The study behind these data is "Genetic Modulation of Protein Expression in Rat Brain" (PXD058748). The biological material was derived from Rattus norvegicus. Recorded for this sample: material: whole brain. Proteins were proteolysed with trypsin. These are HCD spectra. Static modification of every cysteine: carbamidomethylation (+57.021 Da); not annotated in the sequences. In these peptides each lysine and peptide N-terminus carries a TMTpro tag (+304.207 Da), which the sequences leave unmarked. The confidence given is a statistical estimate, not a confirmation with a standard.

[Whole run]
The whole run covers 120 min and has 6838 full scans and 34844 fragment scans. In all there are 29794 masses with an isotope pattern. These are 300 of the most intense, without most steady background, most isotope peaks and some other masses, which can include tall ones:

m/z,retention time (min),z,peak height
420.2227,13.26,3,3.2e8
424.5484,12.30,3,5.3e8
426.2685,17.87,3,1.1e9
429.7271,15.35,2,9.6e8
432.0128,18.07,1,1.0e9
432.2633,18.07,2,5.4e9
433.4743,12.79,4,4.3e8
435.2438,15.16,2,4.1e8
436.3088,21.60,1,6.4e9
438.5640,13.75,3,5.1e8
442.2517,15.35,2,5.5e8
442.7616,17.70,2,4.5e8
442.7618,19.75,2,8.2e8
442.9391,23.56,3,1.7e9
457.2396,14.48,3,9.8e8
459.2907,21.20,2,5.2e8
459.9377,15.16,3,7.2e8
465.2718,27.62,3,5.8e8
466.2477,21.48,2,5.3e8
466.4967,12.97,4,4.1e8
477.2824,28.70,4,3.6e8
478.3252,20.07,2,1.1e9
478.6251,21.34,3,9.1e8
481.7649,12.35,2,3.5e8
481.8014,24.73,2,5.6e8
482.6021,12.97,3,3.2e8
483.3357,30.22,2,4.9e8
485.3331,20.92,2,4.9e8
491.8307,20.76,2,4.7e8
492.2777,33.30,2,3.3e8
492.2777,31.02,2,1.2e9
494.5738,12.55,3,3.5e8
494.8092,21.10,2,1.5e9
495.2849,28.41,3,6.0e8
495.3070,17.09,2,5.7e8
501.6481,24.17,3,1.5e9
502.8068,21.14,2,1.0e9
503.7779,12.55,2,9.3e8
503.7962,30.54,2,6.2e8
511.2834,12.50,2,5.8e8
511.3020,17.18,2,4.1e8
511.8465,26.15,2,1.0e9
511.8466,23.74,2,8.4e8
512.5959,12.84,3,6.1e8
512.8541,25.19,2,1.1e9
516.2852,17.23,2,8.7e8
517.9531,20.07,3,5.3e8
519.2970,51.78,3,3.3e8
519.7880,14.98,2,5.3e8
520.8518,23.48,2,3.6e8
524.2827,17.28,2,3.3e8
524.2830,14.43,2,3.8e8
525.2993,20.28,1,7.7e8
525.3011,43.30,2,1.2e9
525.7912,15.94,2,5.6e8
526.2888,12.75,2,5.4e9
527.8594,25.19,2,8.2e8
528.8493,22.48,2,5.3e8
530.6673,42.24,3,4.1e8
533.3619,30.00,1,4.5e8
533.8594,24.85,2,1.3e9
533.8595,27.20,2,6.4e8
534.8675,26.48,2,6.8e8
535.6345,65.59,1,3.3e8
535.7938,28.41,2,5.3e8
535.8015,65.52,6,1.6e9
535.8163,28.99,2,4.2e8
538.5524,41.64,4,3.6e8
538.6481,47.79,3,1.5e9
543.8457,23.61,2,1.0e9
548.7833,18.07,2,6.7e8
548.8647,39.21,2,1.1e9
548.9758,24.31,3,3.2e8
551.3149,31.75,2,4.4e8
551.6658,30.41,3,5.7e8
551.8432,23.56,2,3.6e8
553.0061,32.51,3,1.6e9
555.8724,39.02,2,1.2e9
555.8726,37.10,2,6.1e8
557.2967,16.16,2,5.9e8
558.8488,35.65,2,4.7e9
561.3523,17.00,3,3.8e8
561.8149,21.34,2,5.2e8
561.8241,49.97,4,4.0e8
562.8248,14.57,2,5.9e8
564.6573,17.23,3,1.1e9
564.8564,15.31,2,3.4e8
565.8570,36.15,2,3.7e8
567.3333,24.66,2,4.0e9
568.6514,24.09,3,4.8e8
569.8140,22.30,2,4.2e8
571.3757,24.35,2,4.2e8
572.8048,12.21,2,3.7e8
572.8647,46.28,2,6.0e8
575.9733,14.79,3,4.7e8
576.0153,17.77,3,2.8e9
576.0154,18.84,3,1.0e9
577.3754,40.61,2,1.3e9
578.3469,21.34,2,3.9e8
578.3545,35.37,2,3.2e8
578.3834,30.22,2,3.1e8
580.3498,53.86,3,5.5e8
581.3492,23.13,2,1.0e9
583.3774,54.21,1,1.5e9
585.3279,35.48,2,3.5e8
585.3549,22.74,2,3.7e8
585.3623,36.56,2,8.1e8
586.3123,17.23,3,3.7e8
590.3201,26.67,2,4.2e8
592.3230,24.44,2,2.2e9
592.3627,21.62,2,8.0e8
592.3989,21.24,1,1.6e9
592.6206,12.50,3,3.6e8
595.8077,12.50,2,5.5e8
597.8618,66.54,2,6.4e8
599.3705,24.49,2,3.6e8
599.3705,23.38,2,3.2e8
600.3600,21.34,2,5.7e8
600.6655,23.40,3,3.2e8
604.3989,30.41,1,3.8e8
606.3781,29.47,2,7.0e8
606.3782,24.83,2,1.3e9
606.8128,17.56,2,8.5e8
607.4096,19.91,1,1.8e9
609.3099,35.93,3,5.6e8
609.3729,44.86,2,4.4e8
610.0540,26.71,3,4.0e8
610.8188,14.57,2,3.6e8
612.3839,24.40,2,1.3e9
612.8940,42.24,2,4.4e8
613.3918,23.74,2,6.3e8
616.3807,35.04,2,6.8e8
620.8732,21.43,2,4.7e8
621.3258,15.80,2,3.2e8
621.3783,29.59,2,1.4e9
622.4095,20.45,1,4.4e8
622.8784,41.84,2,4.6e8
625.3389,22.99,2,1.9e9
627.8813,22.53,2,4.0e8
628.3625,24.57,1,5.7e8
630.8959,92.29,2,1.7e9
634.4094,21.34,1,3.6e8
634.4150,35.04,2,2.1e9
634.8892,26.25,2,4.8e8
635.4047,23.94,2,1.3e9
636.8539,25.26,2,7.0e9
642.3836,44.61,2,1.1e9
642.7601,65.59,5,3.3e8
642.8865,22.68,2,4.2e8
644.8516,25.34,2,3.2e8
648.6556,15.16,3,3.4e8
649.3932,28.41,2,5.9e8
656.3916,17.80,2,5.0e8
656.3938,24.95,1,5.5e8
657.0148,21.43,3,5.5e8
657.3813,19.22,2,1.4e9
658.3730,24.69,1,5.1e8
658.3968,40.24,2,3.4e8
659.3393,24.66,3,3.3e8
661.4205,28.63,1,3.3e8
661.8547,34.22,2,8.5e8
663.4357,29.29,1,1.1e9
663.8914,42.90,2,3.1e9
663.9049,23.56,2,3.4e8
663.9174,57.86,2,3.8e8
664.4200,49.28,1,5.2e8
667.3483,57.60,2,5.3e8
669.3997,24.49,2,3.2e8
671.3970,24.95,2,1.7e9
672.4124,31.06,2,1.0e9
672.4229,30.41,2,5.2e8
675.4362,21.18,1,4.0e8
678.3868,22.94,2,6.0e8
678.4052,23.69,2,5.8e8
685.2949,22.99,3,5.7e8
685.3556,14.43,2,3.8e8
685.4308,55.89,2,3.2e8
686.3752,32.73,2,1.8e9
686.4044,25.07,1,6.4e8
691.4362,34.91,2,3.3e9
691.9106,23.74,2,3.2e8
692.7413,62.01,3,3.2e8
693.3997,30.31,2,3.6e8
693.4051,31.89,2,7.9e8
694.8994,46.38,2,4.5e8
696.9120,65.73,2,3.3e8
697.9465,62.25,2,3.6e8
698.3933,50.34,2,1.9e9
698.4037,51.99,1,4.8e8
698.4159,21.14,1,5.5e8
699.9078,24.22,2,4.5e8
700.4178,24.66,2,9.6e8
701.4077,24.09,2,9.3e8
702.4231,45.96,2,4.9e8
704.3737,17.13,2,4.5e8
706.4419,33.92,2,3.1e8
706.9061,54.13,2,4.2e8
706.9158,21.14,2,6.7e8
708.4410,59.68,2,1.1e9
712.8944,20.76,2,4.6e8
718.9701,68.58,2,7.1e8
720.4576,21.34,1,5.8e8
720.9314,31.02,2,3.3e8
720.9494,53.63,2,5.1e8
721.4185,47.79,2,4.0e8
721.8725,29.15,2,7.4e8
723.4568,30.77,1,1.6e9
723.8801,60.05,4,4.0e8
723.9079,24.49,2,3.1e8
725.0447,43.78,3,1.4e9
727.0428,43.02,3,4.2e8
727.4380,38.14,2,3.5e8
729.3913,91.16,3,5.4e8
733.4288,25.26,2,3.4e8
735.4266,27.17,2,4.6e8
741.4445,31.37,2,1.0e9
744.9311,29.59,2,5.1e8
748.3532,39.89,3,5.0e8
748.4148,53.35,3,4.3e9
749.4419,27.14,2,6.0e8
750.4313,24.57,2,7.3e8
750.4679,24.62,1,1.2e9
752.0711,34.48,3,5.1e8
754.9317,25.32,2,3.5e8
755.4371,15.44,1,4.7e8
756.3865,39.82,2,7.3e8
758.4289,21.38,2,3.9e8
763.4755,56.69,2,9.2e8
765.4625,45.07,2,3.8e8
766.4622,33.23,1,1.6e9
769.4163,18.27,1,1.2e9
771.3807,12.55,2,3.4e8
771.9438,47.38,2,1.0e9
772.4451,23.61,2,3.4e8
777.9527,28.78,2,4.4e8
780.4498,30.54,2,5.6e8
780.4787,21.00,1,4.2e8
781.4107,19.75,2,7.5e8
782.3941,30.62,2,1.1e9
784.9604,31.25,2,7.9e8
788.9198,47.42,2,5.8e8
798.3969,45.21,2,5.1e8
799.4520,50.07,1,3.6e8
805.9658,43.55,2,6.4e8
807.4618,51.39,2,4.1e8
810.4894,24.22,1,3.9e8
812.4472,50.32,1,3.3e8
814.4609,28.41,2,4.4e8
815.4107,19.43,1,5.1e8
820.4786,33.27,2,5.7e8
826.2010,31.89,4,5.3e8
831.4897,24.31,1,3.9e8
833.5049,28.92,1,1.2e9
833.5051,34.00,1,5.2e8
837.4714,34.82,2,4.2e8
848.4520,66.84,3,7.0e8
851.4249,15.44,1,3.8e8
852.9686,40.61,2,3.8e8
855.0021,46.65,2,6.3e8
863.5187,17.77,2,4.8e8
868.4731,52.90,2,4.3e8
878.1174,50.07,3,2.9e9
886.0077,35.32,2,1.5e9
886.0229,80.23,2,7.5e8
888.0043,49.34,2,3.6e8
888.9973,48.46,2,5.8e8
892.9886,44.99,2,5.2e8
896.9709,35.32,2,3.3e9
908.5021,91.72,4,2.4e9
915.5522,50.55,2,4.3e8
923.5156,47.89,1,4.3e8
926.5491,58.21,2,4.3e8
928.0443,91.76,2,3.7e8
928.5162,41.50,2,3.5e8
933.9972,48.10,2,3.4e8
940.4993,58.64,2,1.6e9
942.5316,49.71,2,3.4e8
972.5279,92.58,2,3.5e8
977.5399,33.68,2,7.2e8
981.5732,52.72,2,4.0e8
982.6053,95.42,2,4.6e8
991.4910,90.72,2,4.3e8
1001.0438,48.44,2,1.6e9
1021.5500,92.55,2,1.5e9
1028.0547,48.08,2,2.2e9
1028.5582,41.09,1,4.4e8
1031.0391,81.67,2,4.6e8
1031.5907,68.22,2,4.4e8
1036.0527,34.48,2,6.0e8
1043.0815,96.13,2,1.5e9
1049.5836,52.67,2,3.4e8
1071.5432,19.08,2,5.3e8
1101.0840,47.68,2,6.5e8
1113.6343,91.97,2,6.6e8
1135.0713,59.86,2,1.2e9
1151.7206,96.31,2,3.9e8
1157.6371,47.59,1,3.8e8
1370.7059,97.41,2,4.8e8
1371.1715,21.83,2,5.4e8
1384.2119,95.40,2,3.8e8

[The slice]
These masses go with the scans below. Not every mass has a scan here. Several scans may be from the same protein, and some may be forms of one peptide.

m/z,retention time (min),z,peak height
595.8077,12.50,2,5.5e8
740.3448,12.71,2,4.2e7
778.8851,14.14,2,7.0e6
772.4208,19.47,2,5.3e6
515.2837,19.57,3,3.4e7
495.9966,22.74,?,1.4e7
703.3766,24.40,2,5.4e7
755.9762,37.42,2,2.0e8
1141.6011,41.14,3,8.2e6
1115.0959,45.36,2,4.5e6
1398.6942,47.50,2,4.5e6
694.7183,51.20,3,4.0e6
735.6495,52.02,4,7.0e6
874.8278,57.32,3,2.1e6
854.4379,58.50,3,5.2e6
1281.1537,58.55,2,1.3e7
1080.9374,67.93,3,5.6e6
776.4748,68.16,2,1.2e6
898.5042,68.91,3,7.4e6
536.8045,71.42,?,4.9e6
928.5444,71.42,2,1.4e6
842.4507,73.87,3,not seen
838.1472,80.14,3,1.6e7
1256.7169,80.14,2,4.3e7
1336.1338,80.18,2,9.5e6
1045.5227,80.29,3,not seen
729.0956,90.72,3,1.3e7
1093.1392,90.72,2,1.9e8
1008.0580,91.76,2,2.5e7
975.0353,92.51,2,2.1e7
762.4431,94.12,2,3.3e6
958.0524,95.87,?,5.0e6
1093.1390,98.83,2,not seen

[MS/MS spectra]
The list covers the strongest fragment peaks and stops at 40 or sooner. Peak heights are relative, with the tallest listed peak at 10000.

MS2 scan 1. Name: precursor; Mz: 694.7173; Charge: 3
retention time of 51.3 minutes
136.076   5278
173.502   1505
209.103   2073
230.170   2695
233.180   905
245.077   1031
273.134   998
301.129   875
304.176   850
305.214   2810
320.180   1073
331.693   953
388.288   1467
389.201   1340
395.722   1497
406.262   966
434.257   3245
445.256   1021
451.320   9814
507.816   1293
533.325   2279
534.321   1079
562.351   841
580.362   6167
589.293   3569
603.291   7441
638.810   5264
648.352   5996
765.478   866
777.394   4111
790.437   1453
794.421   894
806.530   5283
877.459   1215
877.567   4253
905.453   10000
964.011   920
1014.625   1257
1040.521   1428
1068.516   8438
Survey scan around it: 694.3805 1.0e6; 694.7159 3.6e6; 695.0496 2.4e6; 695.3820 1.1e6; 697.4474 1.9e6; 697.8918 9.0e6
Interpretation: EVDEQYHALLEK [firm]
Source protein: Similar to paraneoplastic antigen (Predicted) (Cdr2l, A6HKM0)
Peak labels: [(451.32, "y1+ +K"), (580.36, "y2+ +E"), (806.53, "y4+ +LL"), (877.57, "y5+ +A"), (1014.63, "y6+ +H"), (507.82, "y6++"), (434.26, "b1+ +E"), (533.33, "b2+ +V"), (648.35, "b3+ +D"), (777.39, "b4+ +E"), (905.45, "b5+ +Q"), (1068.52, "b6+ +Y"), (603.29, "b7++ +H"), (638.81, "b8++ +A"), (562.35, "y2-H2O+"), (406.26, "a1+"), (877.46, "a5+"), (1040.52, "a6+"), (209.10, "HA internal"), (245.08, "DE internal"), (273.13, "YH-CO internal"), (301.13, "YH internal"), (136.08, "immonium Y"), (305.21, "tag ion")]

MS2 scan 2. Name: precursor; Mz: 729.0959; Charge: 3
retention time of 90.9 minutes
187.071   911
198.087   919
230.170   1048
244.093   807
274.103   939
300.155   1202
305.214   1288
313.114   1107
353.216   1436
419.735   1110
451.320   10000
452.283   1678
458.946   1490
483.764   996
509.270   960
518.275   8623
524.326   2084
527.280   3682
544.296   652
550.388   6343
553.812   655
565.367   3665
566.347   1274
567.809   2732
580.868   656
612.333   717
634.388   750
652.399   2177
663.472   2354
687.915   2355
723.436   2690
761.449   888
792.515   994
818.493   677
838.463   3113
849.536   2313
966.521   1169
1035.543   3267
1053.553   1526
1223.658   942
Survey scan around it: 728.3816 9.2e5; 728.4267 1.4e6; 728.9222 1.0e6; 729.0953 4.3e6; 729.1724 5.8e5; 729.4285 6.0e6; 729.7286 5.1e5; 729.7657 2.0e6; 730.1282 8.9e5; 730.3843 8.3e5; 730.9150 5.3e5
Interpretation: FISADQSVALGELVK [firm]
Source protein: Heat shock protein family A (Hsp70) member 12A (Hspa12a, A0ABK0L380)
Peak labels: [(451.32, "y1+ +K"), (550.39, "y2+ +V"), (663.47, "y3+ +L"), (792.52, "y4+ +E"), (849.54, "y5+ +G"), (452.28, "b1+ +F"), (565.37, "b2+ +I"), (652.40, "b3+ +S"), (723.44, "b4+ +A"), (838.46, "b5+ +D"), (966.52, "b6+ +Q"), (1053.55, "b7+ +S"), (1223.66, "b9+ +VA"), (634.39, "b3-H2O+"), (1035.54, "b7-H2O+"), (187.07, "AD internal"), (244.09, "DQ internal"), (274.10, "SAD internal"), (300.16, "LGE internal"), (305.21, "tag ion")]

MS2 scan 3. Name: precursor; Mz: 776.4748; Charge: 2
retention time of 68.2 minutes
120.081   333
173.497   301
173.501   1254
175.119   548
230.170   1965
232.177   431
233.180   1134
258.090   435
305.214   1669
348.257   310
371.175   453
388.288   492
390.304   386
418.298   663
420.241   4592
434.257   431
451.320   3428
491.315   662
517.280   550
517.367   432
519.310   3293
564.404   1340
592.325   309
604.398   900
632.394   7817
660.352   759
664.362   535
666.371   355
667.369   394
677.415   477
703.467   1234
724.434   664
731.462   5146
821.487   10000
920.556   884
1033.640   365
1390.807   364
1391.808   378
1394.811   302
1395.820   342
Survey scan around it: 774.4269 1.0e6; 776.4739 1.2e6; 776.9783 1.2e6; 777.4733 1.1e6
Interpretation: DVLVPCLK [firm]
Source protein: Next to BRCA1 gene 1 protein (Nbr1, Q501R9)
Peak labels: [(451.32, "y1+ +K"), (564.40, "y2+ +L"), (724.43, "y3+ +C"), (821.49, "y4+ +P"), (920.56, "y5+ +V"), (1033.64, "y6+ +L"), (420.24, "b1+ +D"), (519.31, "b2+ +V"), (632.39, "b3+ +L"), (731.46, "b4+ +V"), (491.32, "a2+"), (604.40, "a3+"), (703.47, "a4+"), (258.09, "PC internal"), (371.18, "PCL internal"), (305.21, "tag ion")]

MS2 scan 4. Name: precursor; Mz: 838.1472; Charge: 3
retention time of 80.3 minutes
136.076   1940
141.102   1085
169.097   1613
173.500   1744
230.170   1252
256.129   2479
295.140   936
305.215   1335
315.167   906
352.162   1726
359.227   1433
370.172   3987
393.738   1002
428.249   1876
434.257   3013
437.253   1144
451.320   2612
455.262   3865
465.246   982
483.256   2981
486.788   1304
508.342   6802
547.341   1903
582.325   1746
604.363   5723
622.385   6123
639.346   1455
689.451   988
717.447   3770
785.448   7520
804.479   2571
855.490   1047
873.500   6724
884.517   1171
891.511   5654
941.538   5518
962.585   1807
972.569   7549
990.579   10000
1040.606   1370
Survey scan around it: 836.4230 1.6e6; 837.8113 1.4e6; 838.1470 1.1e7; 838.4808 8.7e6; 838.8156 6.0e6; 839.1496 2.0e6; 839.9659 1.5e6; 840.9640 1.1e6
Interpretation: ELGLSSVPASGGLVGVYNGK [firm]
Source protein: Prenylcysteine oxidase 1 (Pcyox1, Q99ML5)
Peak labels: [(451.32, "y1+ +K"), (508.34, "y2+ +G"), (622.39, "y3+ +N"), (785.45, "y4+ +Y"), (884.52, "y5+ +V"), (941.54, "y6+ +G"), (1040.61, "y7+ +V"), (434.26, "b1+ +E"), (547.34, "b2+ +L"), (604.36, "b3+ +G"), (717.45, "b4+ +L"), (804.48, "b5+ +S"), (891.51, "b6+ +S"), (990.58, "b7+ +V"), (873.50, "b6-H2O+"), (972.57, "b7-H2O+"), (689.45, "a4+"), (962.59, "a7+"), (141.10, "PA-CO internal"), (169.10, "PA internal"), (256.13, "PAS internal"), (315.17, "SGGL internal"), (370.17, "PASGG internal"), (483.26, "PASGGL internal"), (136.08, "immonium Y"), (305.22, "tag ion")]

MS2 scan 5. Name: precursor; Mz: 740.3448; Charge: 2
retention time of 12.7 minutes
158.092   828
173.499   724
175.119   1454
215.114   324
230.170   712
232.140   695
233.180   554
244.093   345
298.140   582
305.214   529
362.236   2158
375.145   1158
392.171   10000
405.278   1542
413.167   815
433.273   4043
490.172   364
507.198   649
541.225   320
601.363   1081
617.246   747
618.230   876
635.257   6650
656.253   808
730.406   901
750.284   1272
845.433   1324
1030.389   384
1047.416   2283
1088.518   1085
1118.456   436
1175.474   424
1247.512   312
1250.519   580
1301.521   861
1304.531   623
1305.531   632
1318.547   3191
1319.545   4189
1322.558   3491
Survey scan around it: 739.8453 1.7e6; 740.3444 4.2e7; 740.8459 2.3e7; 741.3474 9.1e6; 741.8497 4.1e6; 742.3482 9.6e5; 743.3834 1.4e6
Interpretation: GAPAEDQDCGR [firm]
Source protein: Sortilin (Sort1, O54861)
Peak labels: [(175.12, "y1+ +R"), (232.14, "y2+ +G"), (392.17, "y3+ +C"), (507.20, "y4+ +D"), (635.26, "y5+ +Q"), (750.28, "y6+ +D"), (1047.42, "y9+ +PAE"), (1118.46, "y10+ +A"), (362.24, "b1+ +G"), (433.27, "b2+ +A"), (601.36, "b4+ +PA"), (730.41, "b5+ +E"), (845.43, "b6+ +D"), (1088.52, "b8+ +QD"), (158.09, "y1-NH3+"), (215.11, "y2-NH3+"), (375.15, "y3-NH3+"), (490.17, "y4-NH3+"), (617.25, "y5-H2O+"), (618.23, "y5-NH3+"), (1030.39, "y9-NH3+"), (405.28, "a2+"), (244.09, "DQ internal"), (298.14, "PAE internal"), (413.17, "PAED internal"), (541.23, "PAEDQ internal"), (656.25, "PAEDQD internal"), (305.21, "tag ion")]

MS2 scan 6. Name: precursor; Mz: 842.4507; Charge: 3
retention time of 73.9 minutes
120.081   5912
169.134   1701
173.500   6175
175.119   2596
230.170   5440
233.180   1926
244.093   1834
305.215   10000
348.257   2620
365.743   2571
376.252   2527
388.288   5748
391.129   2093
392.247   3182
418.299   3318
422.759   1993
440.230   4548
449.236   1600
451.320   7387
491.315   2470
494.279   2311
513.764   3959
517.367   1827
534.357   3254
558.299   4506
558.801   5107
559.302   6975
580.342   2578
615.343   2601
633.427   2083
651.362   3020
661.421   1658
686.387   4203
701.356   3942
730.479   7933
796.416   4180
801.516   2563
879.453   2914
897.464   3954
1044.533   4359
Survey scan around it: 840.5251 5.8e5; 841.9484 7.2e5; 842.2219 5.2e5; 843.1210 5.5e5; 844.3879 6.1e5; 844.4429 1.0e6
Interpretation: AGFSETFLNEM[Oxidation]IAPVM[Oxidation]K [good]
Source protein: Prenylcysteine oxidase 1 (Pcyox1, Q99ML5)
Peak labels: [(451.32, "y1+ +K"), (376.25, "b1+ +A"), (580.34, "b3+ +GF"), (796.42, "b5+ +SE"), (897.46, "b6+ +T"), (1044.53, "b7+ +F"), (534.36, "y2-CH4SO+"), (633.43, "y3-CH4SO+"), (730.48, "y4-CH4SO+"), (801.52, "y5-CH4SO+"), (879.45, "b6-H2O+"), (348.26, "a1+"), (391.13, "NEM[Oxidation] internal"), (120.08, "immonium F"), (305.22, "tag ion")]

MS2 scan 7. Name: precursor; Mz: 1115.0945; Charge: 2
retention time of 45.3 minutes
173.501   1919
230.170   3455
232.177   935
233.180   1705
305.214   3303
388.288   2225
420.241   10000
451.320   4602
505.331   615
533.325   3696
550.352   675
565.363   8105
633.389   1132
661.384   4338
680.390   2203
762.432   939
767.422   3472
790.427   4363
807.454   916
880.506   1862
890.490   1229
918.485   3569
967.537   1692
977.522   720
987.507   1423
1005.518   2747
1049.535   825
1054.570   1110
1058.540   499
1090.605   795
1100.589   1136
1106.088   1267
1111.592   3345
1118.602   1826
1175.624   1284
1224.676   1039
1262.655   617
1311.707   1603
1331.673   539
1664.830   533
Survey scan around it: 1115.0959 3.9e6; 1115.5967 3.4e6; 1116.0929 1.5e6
Interpretation: DLQEQSLGSSLSDNK [firm]
Source protein: Coiled-coil domain-containing protein 141 (Ccdc141, D3ZEY0)
Peak labels: [(451.32, "y1+ +K"), (565.36, "y2+ +N"), (680.39, "y3+ +D"), (767.42, "y4+ +S"), (880.51, "y5+ +L"), (967.54, "y6+ +S"), (1054.57, "y7+ +S"), (1111.59, "y8+ +G"), (1224.68, "y9+ +L"), (1311.71, "y10+ +S"), (420.24, "b1+ +D"), (533.33, "b2+ +L"), (661.38, "b3+ +Q"), (790.43, "b4+ +E"), (918.49, "b5+ +Q"), (1005.52, "b6+ +S"), (1118.60, "b7+ +L"), (1175.62, "b8+ +G"), (1262.66, "b9+ +S"), (1664.83, "b13+"), (987.51, "b6-H2O+"), (1100.59, "b7-H2O+"), (1331.67, "b10-H2O+"), (505.33, "a2+"), (633.39, "a3+"), (762.43, "a4+"), (890.49, "a5+"), (977.52, "a6+"), (1090.61, "a7+"), (1106.09, "precursor-H2O++"), (305.21, "tag ion")]

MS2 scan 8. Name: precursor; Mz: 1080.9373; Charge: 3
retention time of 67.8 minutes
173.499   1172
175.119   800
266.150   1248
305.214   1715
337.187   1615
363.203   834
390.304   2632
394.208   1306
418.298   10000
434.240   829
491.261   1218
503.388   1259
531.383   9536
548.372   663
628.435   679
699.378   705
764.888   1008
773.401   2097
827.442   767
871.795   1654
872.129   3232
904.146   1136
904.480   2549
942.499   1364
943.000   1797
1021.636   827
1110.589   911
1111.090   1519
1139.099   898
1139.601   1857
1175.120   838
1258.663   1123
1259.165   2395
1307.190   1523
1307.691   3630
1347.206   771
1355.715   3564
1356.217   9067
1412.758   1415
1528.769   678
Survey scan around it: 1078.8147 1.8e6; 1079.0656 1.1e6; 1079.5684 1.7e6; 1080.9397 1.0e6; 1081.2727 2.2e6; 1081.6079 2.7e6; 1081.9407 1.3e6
Interpretation: LLPPPAAGPPAAPAAVPPAACPPRPTAPASR [good]
Source protein: Serine/threonine-protein kinase SIK3 (Sik3, M0RD40)
Peak labels: [(175.12, "y1+ +R"), (699.38, "y7+"), (773.40, "y15++"), (942.50, "y19++"), (1110.59, "y23++"), (1139.10, "y24++ +G"), (1258.66, "y27++ +PAA"), (1307.19, "y28++ +P"), (871.80, "y28+++"), (1355.72, "y29++ +P"), (904.15, "y29+++"), (418.30, "b1+ +L"), (531.38, "b2+ +L"), (628.44, "b3+ +P"), (1021.64, "b8+"), (1528.77, "y15-NH3+"), (764.89, "y15-NH3++"), (1347.21, "y29-NH3++"), (390.30, "a1+"), (503.39, "a2+"), (266.15, "PPA internal"), (337.19, "PPAA internal"), (363.20, "PPPA internal"), (394.21, "PPAAG internal"), (434.24, "PPPAA internal"), (491.26, "PPPAAG internal"), (305.21, "tag ion"), (872.13, "y28+++ isotope"), (904.48, "y29+++ isotope"), (943.00, "y19++ isotope"), (1111.09, "y23++ isotope"), (1139.60, "y24++ isotope"), (1259.17, "y27++ isotope"), (1307.69, "y28++ isotope"), (1356.22, "y29++ isotope")]

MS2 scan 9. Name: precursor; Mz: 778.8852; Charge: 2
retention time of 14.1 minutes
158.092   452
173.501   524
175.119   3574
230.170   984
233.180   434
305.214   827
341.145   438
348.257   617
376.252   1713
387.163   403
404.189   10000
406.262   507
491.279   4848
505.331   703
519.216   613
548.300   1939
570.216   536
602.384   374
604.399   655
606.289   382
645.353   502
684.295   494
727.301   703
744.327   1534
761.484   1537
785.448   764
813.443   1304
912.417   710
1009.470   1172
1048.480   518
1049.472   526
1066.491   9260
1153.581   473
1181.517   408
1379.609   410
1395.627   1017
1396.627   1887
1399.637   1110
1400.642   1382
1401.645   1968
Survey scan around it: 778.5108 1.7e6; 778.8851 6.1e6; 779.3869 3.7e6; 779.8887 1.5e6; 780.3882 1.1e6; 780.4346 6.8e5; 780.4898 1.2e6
Interpretation: ADGPPAPQDGGDR [firm]
Source protein: TBC1 domain family, member 10b (Predicted) (Tbc1d10b, A6I9M3)
Peak labels: [(175.12, "y1+ +R"), (404.19, "y4+ +GGD"), (519.22, "y5+ +D"), (744.33, "y7+ +PQ"), (912.42, "y9+ +PA"), (1009.47, "y10+ +P"), (1066.49, "y11+ +G"), (1181.52, "y12+ +D"), (376.25, "b1+ +A"), (491.28, "b2+ +D"), (548.30, "b3+ +G"), (645.35, "b4+ +P"), (813.44, "b6+ +PA"), (1153.58, "b9+ +PQD"), (158.09, "y1-NH3+"), (387.16, "y4-NH3+"), (727.30, "y7-NH3+"), (1048.48, "y11-H2O+"), (1049.47, "y11-NH3+"), (348.26, "a1+"), (785.45, "a6+"), (341.15, "PQD internal"), (570.22, "PQDGGD internal"), (606.29, "PPAPQD internal"), (305.21, "tag ion")]

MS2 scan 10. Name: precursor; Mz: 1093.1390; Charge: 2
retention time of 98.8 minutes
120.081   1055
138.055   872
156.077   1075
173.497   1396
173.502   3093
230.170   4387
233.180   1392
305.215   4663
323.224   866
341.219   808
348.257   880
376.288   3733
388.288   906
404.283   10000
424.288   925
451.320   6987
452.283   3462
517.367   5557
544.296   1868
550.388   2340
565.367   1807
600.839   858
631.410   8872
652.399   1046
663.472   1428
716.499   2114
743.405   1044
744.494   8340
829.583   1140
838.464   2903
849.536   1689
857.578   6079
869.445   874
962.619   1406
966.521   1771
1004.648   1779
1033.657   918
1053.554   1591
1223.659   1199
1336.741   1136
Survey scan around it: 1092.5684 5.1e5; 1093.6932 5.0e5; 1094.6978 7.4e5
The same neutral mass as scan 2, at another charge, but 8 min later. Shared peaks include that scan's b5+, b6+, b7+, b9+, y1+, y2+, y3+ and y5+.
Interpretation: FISADQSVALGELVK [firm]
Source protein: Heat shock protein family A (Hsp70) member 12A (Hspa12a, A0ABK0L380)
Peak labels: [(451.32, "y1+ +K"), (550.39, "y2+ +V"), (663.47, "y3+ +L"), (849.54, "y5+ +GE"), (962.62, "y6+ +L"), (1033.66, "y7+ +A"), (452.28, "b1+ +F"), (565.37, "b2+ +I"), (652.40, "b3+ +S"), (838.46, "b5+ +AD"), (966.52, "b6+ +Q"), (1053.55, "b7+ +S"), (1223.66, "b9+ +VA"), (1336.74, "b10+ +L"), (424.29, "a1+"), (341.22, "VALG internal"), (120.08, "immonium F"), (305.22, "tag ion")]

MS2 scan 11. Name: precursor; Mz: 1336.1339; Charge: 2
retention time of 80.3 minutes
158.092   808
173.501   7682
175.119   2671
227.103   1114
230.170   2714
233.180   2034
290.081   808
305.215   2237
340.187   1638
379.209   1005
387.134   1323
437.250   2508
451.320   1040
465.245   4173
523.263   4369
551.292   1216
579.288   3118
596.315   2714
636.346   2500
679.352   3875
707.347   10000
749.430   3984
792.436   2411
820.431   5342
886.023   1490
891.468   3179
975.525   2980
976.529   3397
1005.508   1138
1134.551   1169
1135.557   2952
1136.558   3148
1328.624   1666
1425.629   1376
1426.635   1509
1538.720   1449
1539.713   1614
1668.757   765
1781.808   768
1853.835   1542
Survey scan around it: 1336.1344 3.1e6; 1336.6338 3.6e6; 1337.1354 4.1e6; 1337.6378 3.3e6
Interpretation: CNQIANELCECPELLGSGFR [firm]
Source protein: Glutamate--cysteine ligase catalytic subunit (Gclc, P19468)
Peak labels: [(175.12, "y1+ +R"), (379.21, "y3+ +GF"), (523.26, "y5+ +GS"), (636.35, "y6+ +L"), (749.43, "y7+ +L"), (975.53, "y9+ +PE"), (1135.56, "y10+ +C"), (465.25, "b1+ +C"), (579.29, "b2+ +N"), (707.35, "b3+ +Q"), (820.43, "b4+ +I"), (891.47, "b5+ +A"), (1005.51, "b6+ +N"), (1134.55, "b7+ +E"), (158.09, "y1-NH3+"), (437.25, "a1+"), (551.29, "a2+"), (679.35, "a3+"), (792.44, "a4+"), (227.10, "PE internal"), (290.08, "CE internal"), (340.19, "PEL internal"), (387.13, "ECP internal"), (305.22, "tag ion"), (976.53, "y9+ isotope"), (1136.56, "y10+ isotope")]

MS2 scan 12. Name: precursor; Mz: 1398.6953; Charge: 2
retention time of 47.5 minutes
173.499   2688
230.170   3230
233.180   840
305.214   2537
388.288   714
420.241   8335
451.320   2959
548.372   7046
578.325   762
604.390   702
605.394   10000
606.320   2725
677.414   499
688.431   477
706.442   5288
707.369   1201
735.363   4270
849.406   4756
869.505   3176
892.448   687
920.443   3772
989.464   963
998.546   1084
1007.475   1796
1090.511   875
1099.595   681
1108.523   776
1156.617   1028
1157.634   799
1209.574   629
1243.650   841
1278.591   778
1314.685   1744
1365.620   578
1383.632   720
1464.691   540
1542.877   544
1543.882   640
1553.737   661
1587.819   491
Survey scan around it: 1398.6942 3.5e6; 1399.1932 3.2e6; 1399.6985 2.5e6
Interpretation: DWENASTTSSVASGTEYTGPK [firm]
Source protein: Calmodulin-regulated spectrin-associated protein 2 (Camsap2, D4AEC2)
Peak labels: [(451.32, "y1+ +K"), (548.37, "y2+ +P"), (605.39, "y3+ +G"), (706.44, "y4+ +T"), (869.51, "y5+ +Y"), (998.55, "y6+ +E"), (1099.60, "y7+ +T"), (1156.62, "y8+ +G"), (1243.65, "y9+ +S"), (1314.69, "y10+ +A"), (1587.82, "y13+ +SSV"), (420.24, "b1+ +D"), (606.32, "b2+ +W"), (735.36, "b3+ +E"), (849.41, "b4+ +N"), (920.44, "b5+ +A"), (1007.48, "b6+ +S"), (1108.52, "b7+ +T"), (1209.57, "b8+ +T"), (1383.63, "b10+ +SS"), (1553.74, "b12+ +VA"), (688.43, "y4-H2O+"), (989.46, "b6-H2O+"), (1090.51, "b7-H2O+"), (1278.59, "b9-H2O+"), (1365.62, "b10-H2O+"), (1464.69, "b11-H2O+"), (578.33, "a2+"), (892.45, "a5+"), (305.21, "tag ion")]

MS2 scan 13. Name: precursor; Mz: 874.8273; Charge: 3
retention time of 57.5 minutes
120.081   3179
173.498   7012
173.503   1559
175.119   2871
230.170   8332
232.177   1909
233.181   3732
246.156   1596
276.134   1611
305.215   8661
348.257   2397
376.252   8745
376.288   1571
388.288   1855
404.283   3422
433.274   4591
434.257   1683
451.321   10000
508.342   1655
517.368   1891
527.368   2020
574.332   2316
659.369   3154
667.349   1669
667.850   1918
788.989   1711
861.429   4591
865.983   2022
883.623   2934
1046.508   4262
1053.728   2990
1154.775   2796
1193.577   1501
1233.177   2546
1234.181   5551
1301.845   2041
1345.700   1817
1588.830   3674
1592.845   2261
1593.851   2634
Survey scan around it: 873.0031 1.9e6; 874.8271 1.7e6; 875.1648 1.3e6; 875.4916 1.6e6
Interpretation: AGPESDGQFQFTGIKK [firm]
Source protein: ATP synthase F(0) complex subunit k, mitochondrial (Atp5mk, Q9JJW3)
Peak labels: [(451.32, "y1+ +K"), (883.62, "y2+ +K"), (1053.73, "y4+ +GI"), (527.37, "y4++"), (1154.78, "y5+ +T"), (1301.85, "y6+ +F"), (788.99, "y8++ +FQ"), (376.25, "b1+ +A"), (433.27, "b2+ +G"), (659.37, "b4+ +PE"), (861.43, "b6+ +SD"), (1046.51, "b8+ +GQ"), (1193.58, "b9+ +F"), (348.26, "a1+"), (276.13, "QF internal"), (120.08, "immonium F"), (305.22, "tag ion")]

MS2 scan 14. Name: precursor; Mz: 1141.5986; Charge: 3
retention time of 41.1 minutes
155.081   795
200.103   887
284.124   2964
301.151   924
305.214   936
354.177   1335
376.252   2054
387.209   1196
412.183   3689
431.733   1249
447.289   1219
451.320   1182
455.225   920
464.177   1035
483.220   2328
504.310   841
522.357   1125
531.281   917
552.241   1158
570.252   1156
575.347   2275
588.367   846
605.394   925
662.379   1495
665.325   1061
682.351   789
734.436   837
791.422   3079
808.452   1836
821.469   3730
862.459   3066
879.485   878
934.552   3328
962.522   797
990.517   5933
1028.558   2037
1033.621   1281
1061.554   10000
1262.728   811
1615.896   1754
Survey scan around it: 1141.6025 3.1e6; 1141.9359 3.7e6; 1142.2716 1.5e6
Interpretation: AAGASEAQAPGEQASLPAGQTQVLSEM[Oxidation]AK [good]
Source protein: GOLD domain-containing protein (Tmed8, A0ABK0M1P8)
Peak labels: [(451.32, "y1+ +K"), (522.36, "y2+ +A"), (376.25, "b1+ +A"), (447.29, "b2+ +A"), (504.31, "b3+ +G"), (575.35, "b4+ +A"), (662.38, "b5+ +S"), (791.42, "b6+ +E"), (862.46, "b7+ +A"), (990.52, "b8+ +Q"), (1061.55, "b9+ +A"), (605.39, "y3-CH4SO+"), (734.44, "y4-CH4SO+"), (821.47, "y5-CH4SO+"), (934.55, "y6-CH4SO+"), (1033.62, "y7-CH4SO+"), (1262.73, "y9-CH4SO+"), (1615.90, "y13-CH4SO+"), (962.52, "a8+"), (155.08, "PG internal"), (200.10, "AQ internal"), (284.12, "PGE internal"), (354.18, "QAPG internal"), (412.18, "PGEQ internal"), (455.23, "PAGQT internal"), (483.22, "PGEQA internal"), (570.25, "PGEQAS internal"), (305.21, "tag ion")]

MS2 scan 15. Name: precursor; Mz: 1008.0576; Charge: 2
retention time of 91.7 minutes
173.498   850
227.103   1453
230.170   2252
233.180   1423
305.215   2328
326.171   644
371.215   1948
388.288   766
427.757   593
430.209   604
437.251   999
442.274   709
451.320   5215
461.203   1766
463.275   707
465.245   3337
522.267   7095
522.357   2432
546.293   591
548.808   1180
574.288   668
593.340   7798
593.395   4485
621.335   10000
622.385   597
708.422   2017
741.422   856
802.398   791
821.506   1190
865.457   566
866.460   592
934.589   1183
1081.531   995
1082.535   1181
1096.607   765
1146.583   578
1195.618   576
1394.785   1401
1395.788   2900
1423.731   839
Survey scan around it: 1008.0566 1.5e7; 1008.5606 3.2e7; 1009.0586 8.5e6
Interpretation: CGVPFTDLLDAAK [firm]
Source protein: AMP deaminase 2 (Ampd2, Q02356)
Peak labels: [(451.32, "y1+ +K"), (522.36, "y2+ +A"), (593.40, "y3+ +A"), (708.42, "y4+ +D"), (821.51, "y5+ +L"), (934.59, "y6+ +L"), (1394.79, "y10+"), (465.25, "b1+ +C"), (522.27, "b2+ +G"), (621.34, "b3+ +V"), (865.46, "b5+ +PF"), (1081.53, "b7+ +TD"), (437.25, "a1+"), (593.34, "a3+"), (461.20, "PFTD internal"), (574.29, "PFTDL internal"), (305.22, "tag ion"), (866.46, "b5+ isotope"), (1082.54, "b7+ isotope")]

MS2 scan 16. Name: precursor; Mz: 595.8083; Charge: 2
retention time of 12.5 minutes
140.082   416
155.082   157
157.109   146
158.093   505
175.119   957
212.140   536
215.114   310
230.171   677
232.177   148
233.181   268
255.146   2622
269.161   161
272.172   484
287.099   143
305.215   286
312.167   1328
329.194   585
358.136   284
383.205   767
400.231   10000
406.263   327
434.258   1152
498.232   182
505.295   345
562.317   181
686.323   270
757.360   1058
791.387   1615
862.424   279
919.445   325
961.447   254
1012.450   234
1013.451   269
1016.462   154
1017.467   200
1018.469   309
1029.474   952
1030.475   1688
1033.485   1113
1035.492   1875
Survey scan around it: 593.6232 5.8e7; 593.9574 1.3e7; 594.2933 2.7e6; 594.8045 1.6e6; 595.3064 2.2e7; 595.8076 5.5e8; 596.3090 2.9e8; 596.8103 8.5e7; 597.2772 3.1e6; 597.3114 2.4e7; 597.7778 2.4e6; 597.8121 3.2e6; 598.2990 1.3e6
Interpretation: EAGGGDAGPR [firm]
Source protein: Heat shock protein family A (Hsp70) member 12A (Hspa12a, A0ABK0L380)
Peak labels: [(175.12, "y1+ +R"), (272.17, "y2+ +P"), (329.19, "y3+ +G"), (400.23, "y4+ +A"), (686.32, "y8+"), (757.36, "y9+ +A"), (434.26, "b1+ +E"), (505.30, "b2+ +A"), (562.32, "b3+ +G"), (791.39, "b6+ +GGD"), (862.42, "b7+ +A"), (919.45, "b8+ +G"), (157.11, "y1-H2O+"), (158.09, "y1-NH3+"), (255.15, "y2-NH3+"), (312.17, "y3-NH3+"), (383.21, "y4-NH3+"), (498.23, "y5-NH3+"), (406.26, "a1+"), (155.08, "GP internal"), (287.10, "GGGD internal"), (305.22, "tag ion")]

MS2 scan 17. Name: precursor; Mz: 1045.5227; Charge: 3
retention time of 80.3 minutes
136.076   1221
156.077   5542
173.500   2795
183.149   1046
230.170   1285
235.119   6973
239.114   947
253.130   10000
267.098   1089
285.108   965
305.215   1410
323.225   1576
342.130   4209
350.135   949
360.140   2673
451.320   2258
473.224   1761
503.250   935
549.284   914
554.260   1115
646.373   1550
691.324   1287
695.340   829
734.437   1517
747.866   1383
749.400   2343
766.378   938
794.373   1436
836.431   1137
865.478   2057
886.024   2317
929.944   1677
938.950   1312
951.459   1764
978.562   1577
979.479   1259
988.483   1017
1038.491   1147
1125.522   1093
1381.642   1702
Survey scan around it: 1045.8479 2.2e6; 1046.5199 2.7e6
Interpretation: EDSLSDSSQQLQVEELLMAM[Oxidation]EK [tentative]; alternatively EDSLSDSSQQLQVEELLM[Oxidation]AMEK [tentative]
Same sequence; the site is what is uncertain.
Source protein: ELKS/Rab6-interacting/CAST family member 1 (Erc1, Q811U3)
Peak labels, assuming the first: [(451.32, "y1+ +K"), (549.28, "b2+ +ED"), (749.40, "b4+ +SL"), (836.43, "b5+ +S"), (951.46, "b6+ +D"), (1038.49, "b7+ +S"), (1125.52, "b8+ +S"), (1381.64, "b10+ +QQ"), (734.44, "y4-CH4SO+"), (865.48, "y5-CH4SO+"), (978.56, "y6-CH4SO+"), (305.22, "tag ion")]

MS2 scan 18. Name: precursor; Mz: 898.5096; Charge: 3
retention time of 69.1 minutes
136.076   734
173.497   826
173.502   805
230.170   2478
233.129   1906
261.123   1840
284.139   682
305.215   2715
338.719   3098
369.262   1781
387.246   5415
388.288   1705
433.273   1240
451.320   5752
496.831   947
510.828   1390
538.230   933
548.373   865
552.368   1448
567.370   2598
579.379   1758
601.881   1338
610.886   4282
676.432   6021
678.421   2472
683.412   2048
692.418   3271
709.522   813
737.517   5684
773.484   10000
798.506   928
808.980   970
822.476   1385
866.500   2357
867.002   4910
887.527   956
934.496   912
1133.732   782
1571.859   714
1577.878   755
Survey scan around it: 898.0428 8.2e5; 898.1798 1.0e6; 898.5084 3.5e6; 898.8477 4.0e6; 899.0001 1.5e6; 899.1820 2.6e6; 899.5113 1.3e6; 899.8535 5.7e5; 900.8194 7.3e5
Interpretation: KPWLSYPYYNPPQK [firm]
Source protein: Prenylcysteine oxidase 1 (Pcyox1, Q99ML5)
Peak labels: [(451.32, "y1+ +K"), (579.38, "y2+ +Q"), (676.43, "y3+ +P"), (338.72, "y3++"), (773.48, "y4+ +P"), (387.25, "y4++"), (887.53, "y5+ +N"), (737.52, "b1+ +K"), (369.26, "b1++"), (510.83, "b3++ +PW"), (1133.73, "b4+ +L"), (567.37, "b4++"), (610.89, "b5++ +S"), (692.42, "b6++ +Y"), (822.48, "b8++ +PY"), (601.88, "b5-H2O++"), (683.41, "b6-H2O++"), (709.52, "a1+"), (233.13, "YP-CO internal"), (261.12, "YP internal"), (284.14, "PW internal"), (538.23, "PYYN internal"), (136.08, "immonium Y"), (305.22, "tag ion")]

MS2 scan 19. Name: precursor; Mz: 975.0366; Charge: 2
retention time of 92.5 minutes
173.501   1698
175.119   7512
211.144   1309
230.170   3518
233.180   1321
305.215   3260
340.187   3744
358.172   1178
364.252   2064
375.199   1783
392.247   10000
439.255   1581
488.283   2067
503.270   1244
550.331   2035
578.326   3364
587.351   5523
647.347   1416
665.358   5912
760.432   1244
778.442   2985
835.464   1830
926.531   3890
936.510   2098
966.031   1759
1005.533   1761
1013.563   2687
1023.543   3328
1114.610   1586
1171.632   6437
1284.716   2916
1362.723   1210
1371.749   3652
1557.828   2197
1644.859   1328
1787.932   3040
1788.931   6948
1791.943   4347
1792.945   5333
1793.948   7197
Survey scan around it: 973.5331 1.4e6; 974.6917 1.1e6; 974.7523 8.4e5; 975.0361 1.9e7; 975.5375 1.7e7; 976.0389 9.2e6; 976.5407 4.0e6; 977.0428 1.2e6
Interpretation: SWSLGTSPLEVLAER [firm]
Source protein: F-actin monooxygenase (Mical3, A0A8I6A4K7)
Peak labels: [(175.12, "y1+ +R"), (375.20, "y3+ +AE"), (488.28, "y4+ +L"), (587.35, "y5+ +V"), (926.53, "y8+ +PLE"), (1013.56, "y9+ +S"), (1114.61, "y10+ +T"), (1171.63, "y11+ +G"), (1284.72, "y12+ +L"), (1371.75, "y13+ +S"), (1557.83, "y14+ +W"), (392.25, "b1+ +S"), (578.33, "b2+ +W"), (665.36, "b3+ +S"), (778.44, "b4+ +L"), (835.46, "b5+ +G"), (936.51, "b6+ +T"), (1023.54, "b7+ +S"), (1362.72, "b10+ +PLE"), (358.17, "y3-NH3+"), (647.35, "b3-H2O+"), (760.43, "b4-H2O+"), (1005.53, "b7-H2O+"), (364.25, "a1+"), (550.33, "a2+"), (966.03, "precursor-H2O++"), (211.14, "PL internal"), (340.19, "PLE internal"), (439.26, "PLEV internal"), (305.22, "tag ion")]

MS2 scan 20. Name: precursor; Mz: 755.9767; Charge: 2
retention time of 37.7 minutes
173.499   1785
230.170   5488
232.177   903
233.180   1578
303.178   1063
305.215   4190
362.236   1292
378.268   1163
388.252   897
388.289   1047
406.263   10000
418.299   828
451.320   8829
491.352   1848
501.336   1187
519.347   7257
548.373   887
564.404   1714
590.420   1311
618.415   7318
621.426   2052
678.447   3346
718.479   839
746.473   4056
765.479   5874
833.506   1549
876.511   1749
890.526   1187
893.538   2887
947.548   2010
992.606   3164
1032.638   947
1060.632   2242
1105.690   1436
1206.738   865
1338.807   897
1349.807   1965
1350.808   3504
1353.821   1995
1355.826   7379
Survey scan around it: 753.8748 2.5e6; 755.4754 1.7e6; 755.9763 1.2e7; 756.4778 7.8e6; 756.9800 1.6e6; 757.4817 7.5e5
Interpretation: TIVQSGGIK [firm]
Source protein: Rap1 GTPase-GDP dissociation stimulator 1 (Rap1gds1, A0A0G2K1D2)
Peak labels: [(451.32, "y1+ +K"), (564.40, "y2+ +I"), (621.43, "y3+ +G"), (678.45, "y4+ +G"), (765.48, "y5+ +S"), (893.54, "y6+ +Q"), (992.61, "y7+ +V"), (1105.69, "y8+ +I"), (406.26, "b1+ +T"), (519.35, "b2+ +I"), (618.42, "b3+ +V"), (746.47, "b4+ +Q"), (833.51, "b5+ +S"), (890.53, "b6+ +G"), (947.55, "b7+ +G"), (1060.63, "b8+ +I"), (876.51, "y6-NH3+"), (501.34, "b2-H2O+"), (378.27, "a1+"), (491.35, "a2+"), (590.42, "a3+"), (718.48, "a4+"), (1032.64, "a8+"), (305.22, "tag ion")]

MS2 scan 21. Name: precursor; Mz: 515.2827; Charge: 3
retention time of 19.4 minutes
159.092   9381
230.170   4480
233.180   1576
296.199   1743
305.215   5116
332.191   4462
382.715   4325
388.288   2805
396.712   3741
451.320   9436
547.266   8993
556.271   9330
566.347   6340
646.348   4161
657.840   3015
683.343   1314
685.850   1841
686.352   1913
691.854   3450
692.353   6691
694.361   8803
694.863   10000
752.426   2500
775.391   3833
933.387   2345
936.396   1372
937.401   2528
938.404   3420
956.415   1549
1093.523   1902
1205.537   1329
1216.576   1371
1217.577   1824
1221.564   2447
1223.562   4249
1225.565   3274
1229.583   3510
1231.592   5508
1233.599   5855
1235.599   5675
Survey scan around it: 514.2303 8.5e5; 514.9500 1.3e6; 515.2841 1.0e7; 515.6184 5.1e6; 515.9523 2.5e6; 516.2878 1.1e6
Interpretation: SRDEWDK [firm]
Source protein: AMP deaminase 2 (Ampd2, Q02356)
Peak labels: [(451.32, "y1+ +K"), (566.35, "y2+ +D"), (752.43, "y3+ +W"), (332.19, "b3++ +SRD"), (396.71, "b4++ +E"), (1093.52, "b6+ +WD"), (547.27, "b6++"), (646.35, "b3-NH3+"), (775.39, "b4-NH3+"), (159.09, "immonium W"), (305.22, "tag ion")]

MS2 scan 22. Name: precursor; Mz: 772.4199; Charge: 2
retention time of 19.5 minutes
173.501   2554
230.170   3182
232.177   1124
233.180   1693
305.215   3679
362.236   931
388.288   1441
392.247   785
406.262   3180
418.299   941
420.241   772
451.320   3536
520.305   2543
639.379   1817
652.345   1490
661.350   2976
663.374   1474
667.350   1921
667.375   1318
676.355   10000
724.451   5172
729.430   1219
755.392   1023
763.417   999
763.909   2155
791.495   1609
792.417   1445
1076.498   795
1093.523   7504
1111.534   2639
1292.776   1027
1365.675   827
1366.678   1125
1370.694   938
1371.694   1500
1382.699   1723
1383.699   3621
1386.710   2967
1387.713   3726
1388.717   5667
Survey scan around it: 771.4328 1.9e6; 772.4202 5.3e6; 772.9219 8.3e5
Interpretation: SRDEWDK [good]
Source protein: AMP deaminase 2 (Ampd2, Q02356)
Peak labels: [(451.32, "y1+ +K"), (392.25, "b1+ +S"), (663.37, "b3+ +RD"), (792.42, "b4+ +E"), (1093.52, "b6+ +WD"), (1076.50, "b6-NH3+"), (763.42, "precursor-H2O++"), (763.91, "precursor-NH3++"), (305.22, "tag ion")]

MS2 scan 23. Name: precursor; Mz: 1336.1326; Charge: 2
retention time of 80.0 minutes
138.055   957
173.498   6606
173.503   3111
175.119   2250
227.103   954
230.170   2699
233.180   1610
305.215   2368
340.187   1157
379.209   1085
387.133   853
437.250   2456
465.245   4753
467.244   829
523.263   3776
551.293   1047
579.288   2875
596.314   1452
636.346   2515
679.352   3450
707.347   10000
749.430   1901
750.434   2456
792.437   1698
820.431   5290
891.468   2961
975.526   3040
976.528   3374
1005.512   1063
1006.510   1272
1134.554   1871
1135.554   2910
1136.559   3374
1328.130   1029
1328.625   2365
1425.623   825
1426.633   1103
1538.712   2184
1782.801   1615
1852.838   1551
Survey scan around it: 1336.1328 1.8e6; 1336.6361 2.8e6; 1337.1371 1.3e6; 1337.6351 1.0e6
Same precursor as scan 11 and at about the same time. The peaks in common include that scan's b7+, y1+, y3+, y5+, y6+, y7+, y9+ and y10+.
Interpretation: CNQIANELCECPELLGSGFR [firm]
Source protein: Glutamate--cysteine ligase catalytic subunit (Gclc, P19468)
Peak labels: [(175.12, "y1+ +R"), (379.21, "y3+ +GF"), (523.26, "y5+ +GS"), (636.35, "y6+ +L"), (749.43, "y7+ +L"), (975.53, "y9+ +PE"), (1135.55, "y10+ +C"), (465.25, "b1+ +C"), (579.29, "b2+ +N"), (707.35, "b3+ +Q"), (820.43, "b4+ +I"), (891.47, "b5+ +A"), (1005.51, "b6+ +N"), (1134.55, "b7+ +E"), (437.25, "a1+"), (551.29, "a2+"), (679.35, "a3+"), (792.44, "a4+"), (227.10, "PE internal"), (340.19, "PEL internal"), (387.13, "ECP internal"), (305.22, "tag ion"), (976.53, "y9+ isotope"), (1006.51, "b6+ isotope"), (1136.56, "y10+ isotope")]

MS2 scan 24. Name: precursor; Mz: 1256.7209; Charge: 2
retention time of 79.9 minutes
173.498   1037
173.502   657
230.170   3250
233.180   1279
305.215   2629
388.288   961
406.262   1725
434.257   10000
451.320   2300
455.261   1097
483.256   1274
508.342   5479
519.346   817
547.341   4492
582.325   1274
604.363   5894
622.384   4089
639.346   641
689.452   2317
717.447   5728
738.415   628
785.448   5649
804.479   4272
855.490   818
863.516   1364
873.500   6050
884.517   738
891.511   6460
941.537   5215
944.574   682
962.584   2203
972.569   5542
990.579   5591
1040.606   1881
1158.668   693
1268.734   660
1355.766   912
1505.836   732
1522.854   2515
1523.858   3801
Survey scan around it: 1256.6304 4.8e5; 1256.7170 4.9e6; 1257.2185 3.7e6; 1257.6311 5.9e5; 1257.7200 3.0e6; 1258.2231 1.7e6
The same neutral mass as scan 4, in a different charge state and at about the same time. Recurring here: that scan's b7+, y1+, y2+, y3+, y4+, y5+, y6+ and y7+.
Interpretation: ELGLSSVPASGGLVGVYNGK [firm]
Source protein: Prenylcysteine oxidase 1 (Pcyox1, Q99ML5)
Peak labels: [(451.32, "y1+ +K"), (508.34, "y2+ +G"), (622.38, "y3+ +N"), (785.45, "y4+ +Y"), (884.52, "y5+ +V"), (941.54, "y6+ +G"), (1040.61, "y7+ +V"), (1522.85, "y13+"), (434.26, "b1+ +E"), (547.34, "b2+ +L"), (604.36, "b3+ +G"), (717.45, "b4+ +L"), (804.48, "b5+ +S"), (891.51, "b6+ +S"), (990.58, "b7+ +V"), (1158.67, "b9+ +PA"), (1505.84, "y13-NH3+"), (873.50, "b6-H2O+"), (972.57, "b7-H2O+"), (406.26, "a1+"), (519.35, "a2+"), (689.45, "a4+"), (863.52, "a6+"), (962.58, "a7+"), (483.26, "PASGGL internal"), (305.22, "tag ion"), (1523.86, "y13+ isotope")]

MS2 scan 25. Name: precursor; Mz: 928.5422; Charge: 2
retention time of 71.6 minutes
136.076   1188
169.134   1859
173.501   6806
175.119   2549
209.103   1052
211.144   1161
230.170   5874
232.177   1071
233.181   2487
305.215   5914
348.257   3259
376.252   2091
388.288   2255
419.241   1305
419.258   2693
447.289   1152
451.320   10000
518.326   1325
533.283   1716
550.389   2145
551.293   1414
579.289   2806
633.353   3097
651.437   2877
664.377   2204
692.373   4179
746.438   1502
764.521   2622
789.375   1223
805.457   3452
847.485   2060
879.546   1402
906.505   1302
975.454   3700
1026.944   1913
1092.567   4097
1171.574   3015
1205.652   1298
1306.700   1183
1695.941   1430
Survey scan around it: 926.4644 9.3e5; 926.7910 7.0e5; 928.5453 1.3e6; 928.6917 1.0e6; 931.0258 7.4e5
Interpretation: NCLLTADLTVK [firm]
Source protein: Apoptosis-associated tyrosine kinase (Aatk, A0ABK0M0C0)
Peak labels: [(451.32, "y1+ +K"), (550.39, "y2+ +V"), (651.44, "y3+ +T"), (764.52, "y4+ +L"), (879.55, "y5+ +D"), (419.26, "b1+ +N"), (579.29, "b2+ +C"), (692.37, "b3+ +L"), (805.46, "b4+ +L"), (906.51, "b5+ +T"), (1092.57, "b7+ +AD"), (1205.65, "b8+ +L"), (1306.70, "b9+ +T"), (551.29, "a2+"), (664.38, "a3+"), (305.22, "tag ion")]

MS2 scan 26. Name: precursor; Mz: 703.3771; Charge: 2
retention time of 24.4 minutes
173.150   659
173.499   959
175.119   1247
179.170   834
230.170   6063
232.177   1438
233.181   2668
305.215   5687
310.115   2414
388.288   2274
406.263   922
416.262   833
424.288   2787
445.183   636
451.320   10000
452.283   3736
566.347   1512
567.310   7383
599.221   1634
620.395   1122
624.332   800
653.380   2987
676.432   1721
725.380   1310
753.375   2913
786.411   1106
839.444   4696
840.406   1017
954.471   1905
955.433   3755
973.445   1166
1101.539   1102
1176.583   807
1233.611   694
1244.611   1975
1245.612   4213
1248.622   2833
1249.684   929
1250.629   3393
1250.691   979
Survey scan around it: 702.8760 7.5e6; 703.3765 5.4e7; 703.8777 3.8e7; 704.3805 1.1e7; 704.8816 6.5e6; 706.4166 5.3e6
Interpretation: FDGESDK [firm]
Source protein: Calmodulin-regulated spectrin-associated protein 2 (Camsap2, D4AEC2)
Peak labels: [(451.32, "y1+ +K"), (566.35, "y2+ +D"), (653.38, "y3+ +S"), (839.44, "y5+ +GE"), (954.47, "y6+ +D"), (452.28, "b1+ +F"), (567.31, "b2+ +D"), (624.33, "b3+ +G"), (753.38, "b4+ +E"), (840.41, "b5+ +S"), (955.43, "b6+ +D"), (424.29, "a1+"), (725.38, "a4+"), (305.22, "tag ion")]

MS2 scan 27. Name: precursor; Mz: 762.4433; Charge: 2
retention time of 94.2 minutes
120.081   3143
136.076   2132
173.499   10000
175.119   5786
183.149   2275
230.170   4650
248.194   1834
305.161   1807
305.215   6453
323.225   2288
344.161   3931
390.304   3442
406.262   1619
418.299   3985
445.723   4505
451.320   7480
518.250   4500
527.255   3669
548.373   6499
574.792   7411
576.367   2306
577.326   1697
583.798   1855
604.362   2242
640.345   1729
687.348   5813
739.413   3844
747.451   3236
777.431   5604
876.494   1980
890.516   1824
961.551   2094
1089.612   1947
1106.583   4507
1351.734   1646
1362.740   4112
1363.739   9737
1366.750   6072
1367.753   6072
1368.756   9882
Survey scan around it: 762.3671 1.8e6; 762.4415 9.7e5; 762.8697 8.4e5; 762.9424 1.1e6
Interpretation: ITEEIAQIFR [firm]
Source protein: RCG49295, isoform CRA_m (rCG_49295, A6J396)
Peak labels: [(175.12, "y1+ +R"), (747.45, "y6+"), (876.49, "y7+ +E"), (1106.58, "y9+ +TE"), (418.30, "b1+ +I"), (777.43, "b4+ +TEE"), (890.52, "b5+ +I"), (961.55, "b6+ +A"), (1089.61, "b7+ +Q"), (305.16, "y2-NH3+"), (390.30, "a1+"), (120.08, "immonium F"), (305.22, "tag ion")]

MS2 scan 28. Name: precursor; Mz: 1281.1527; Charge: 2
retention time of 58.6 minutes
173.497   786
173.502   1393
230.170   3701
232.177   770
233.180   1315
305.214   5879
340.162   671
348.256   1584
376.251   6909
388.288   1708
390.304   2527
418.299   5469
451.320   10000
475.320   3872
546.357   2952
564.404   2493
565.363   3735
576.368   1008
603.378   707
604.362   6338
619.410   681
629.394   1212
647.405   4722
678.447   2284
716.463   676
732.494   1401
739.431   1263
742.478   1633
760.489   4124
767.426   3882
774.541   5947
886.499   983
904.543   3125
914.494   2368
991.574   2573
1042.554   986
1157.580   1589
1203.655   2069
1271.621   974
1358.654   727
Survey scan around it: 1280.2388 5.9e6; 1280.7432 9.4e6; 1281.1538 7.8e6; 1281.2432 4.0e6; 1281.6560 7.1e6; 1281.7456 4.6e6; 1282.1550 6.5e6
Interpretation: AVEYFQDNSPDSPELNK [firm]
Source protein: Exocyst complex component 7 (Exoc7, O54922)
Peak labels: [(451.32, "y1+ +K"), (565.36, "y2+ +N"), (678.45, "y3+ +L"), (904.54, "y5+ +PE"), (991.57, "y6+ +S"), (1203.66, "y8+ +PD"), (376.25, "b1+ +A"), (475.32, "b2+ +V"), (604.36, "b3+ +E"), (767.43, "b4+ +Y"), (914.49, "b5+ +F"), (1042.55, "b6+ +Q"), (1157.58, "b7+ +D"), (1271.62, "b8+ +N"), (1358.65, "b9+ +S"), (348.26, "a1+"), (576.37, "a3+"), (739.43, "a4+"), (886.50, "a5+"), (305.21, "tag ion")]

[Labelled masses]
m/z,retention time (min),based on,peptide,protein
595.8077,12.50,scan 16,EAGGGDAGPR,Hspa12a
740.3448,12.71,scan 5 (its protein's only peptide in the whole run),GAPAEDQDCGR,Sort1 (rests on one peptide)
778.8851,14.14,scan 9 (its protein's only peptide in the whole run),ADGPPAPQDGGDR,Tbc1d10b (rests on one peptide)
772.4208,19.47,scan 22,SRDEWDK,Ampd2
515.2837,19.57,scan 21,SRDEWDK,Ampd2
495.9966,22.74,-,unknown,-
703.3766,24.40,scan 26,FDGESDK,Camsap2
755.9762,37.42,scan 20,TIVQSGGIK,Rap1gds1
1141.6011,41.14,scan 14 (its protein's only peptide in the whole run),AAGASEAQAPGEQASLPAGQTQVLSEM[Oxidation]AK,Tmed8 (rests on one peptide)
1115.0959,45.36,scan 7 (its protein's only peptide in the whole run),DLQEQSLGSSLSDNK,Ccdc141 (rests on one peptide)
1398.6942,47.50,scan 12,DWENASTTSSVASGTEYTGPK,Camsap2
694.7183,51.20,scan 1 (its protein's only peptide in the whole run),EVDEQYHALLEK,Cdr2l (rests on one peptide)
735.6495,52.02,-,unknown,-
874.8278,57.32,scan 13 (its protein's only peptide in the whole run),AGPESDGQFQFTGIKK,Atp5mk (rests on one peptide)
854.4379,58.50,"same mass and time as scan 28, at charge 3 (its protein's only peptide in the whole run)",AVEYFQDNSPDSPELNK,Exoc7 (rests on one peptide)
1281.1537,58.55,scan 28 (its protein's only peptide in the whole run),AVEYFQDNSPDSPELNK,Exoc7 (rests on one peptide)
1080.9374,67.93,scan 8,LLPPPAAGPPAAPAAVPPAACPPRPTAPASR,Sik3
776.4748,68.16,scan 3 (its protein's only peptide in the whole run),DVLVPCLK,Nbr1 (rests on one peptide)
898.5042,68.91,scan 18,KPWLSYPYYNPPQK,Pcyox1
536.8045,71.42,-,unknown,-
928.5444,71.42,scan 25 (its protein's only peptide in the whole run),NCLLTADLTVK,Aatk (rests on one peptide)
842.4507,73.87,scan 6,AGFSETFLNEM[Oxidation]IAPVM[Oxidation]K,Pcyox1
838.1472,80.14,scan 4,ELGLSSVPASGGLVGVYNGK,Pcyox1
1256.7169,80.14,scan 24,ELGLSSVPASGGLVGVYNGK,Pcyox1
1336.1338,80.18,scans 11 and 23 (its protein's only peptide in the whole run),CNQIANELCECPELLGSGFR,Gclc (rests on one peptide)
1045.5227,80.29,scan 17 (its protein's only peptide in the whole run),EDSLSDSSQQLQVEELLMAM[Oxidation]EK (site uncertain),Erc1 (rests on one peptide)
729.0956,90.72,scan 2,FISADQSVALGELVK,Hspa12a
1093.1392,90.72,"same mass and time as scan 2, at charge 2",FISADQSVALGELVK,Hspa12a
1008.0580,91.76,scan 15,CGVPFTDLLDAAK,Ampd2
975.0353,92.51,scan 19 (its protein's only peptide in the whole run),SWSLGTSPLEVLAER,Mical3 (rests on one peptide)
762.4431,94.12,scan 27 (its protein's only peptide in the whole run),ITEEIAQIFR,"RCG49295, isoform CRA_m (A6J396) (rests on one peptide)"
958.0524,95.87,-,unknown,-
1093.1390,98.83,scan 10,FISADQSVALGELVK,Hspa12a

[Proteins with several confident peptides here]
- Scans 2, 10 and 16: 2 peptides of Heat shock protein family A (Hsp70) member 12A (Hspa12a, A0ABK0L380). These scans cover residues 5-14 and 542-556 of its 646 residues.
- Scans 4, 6, 18 and 24: 3 peptides of Prenylcysteine oxidase 1 (Pcyox1, Q99ML5). These scans cover residues 105-124, 206-222 and 430-443 of its 504 residues.
- Scans 12 and 26: 2 peptides of Calmodulin-regulated spectrin-associated protein 2 (Camsap2, D4AEC2). These scans cover residues 1125-1131 and 1312-1332 of its 1470 residues.
- Scans 15, 21 and 22: 2 peptides of AMP deaminase 2 (Ampd2, Q02356). These scans cover residues 176-188 and 493-499 of its 824 residues.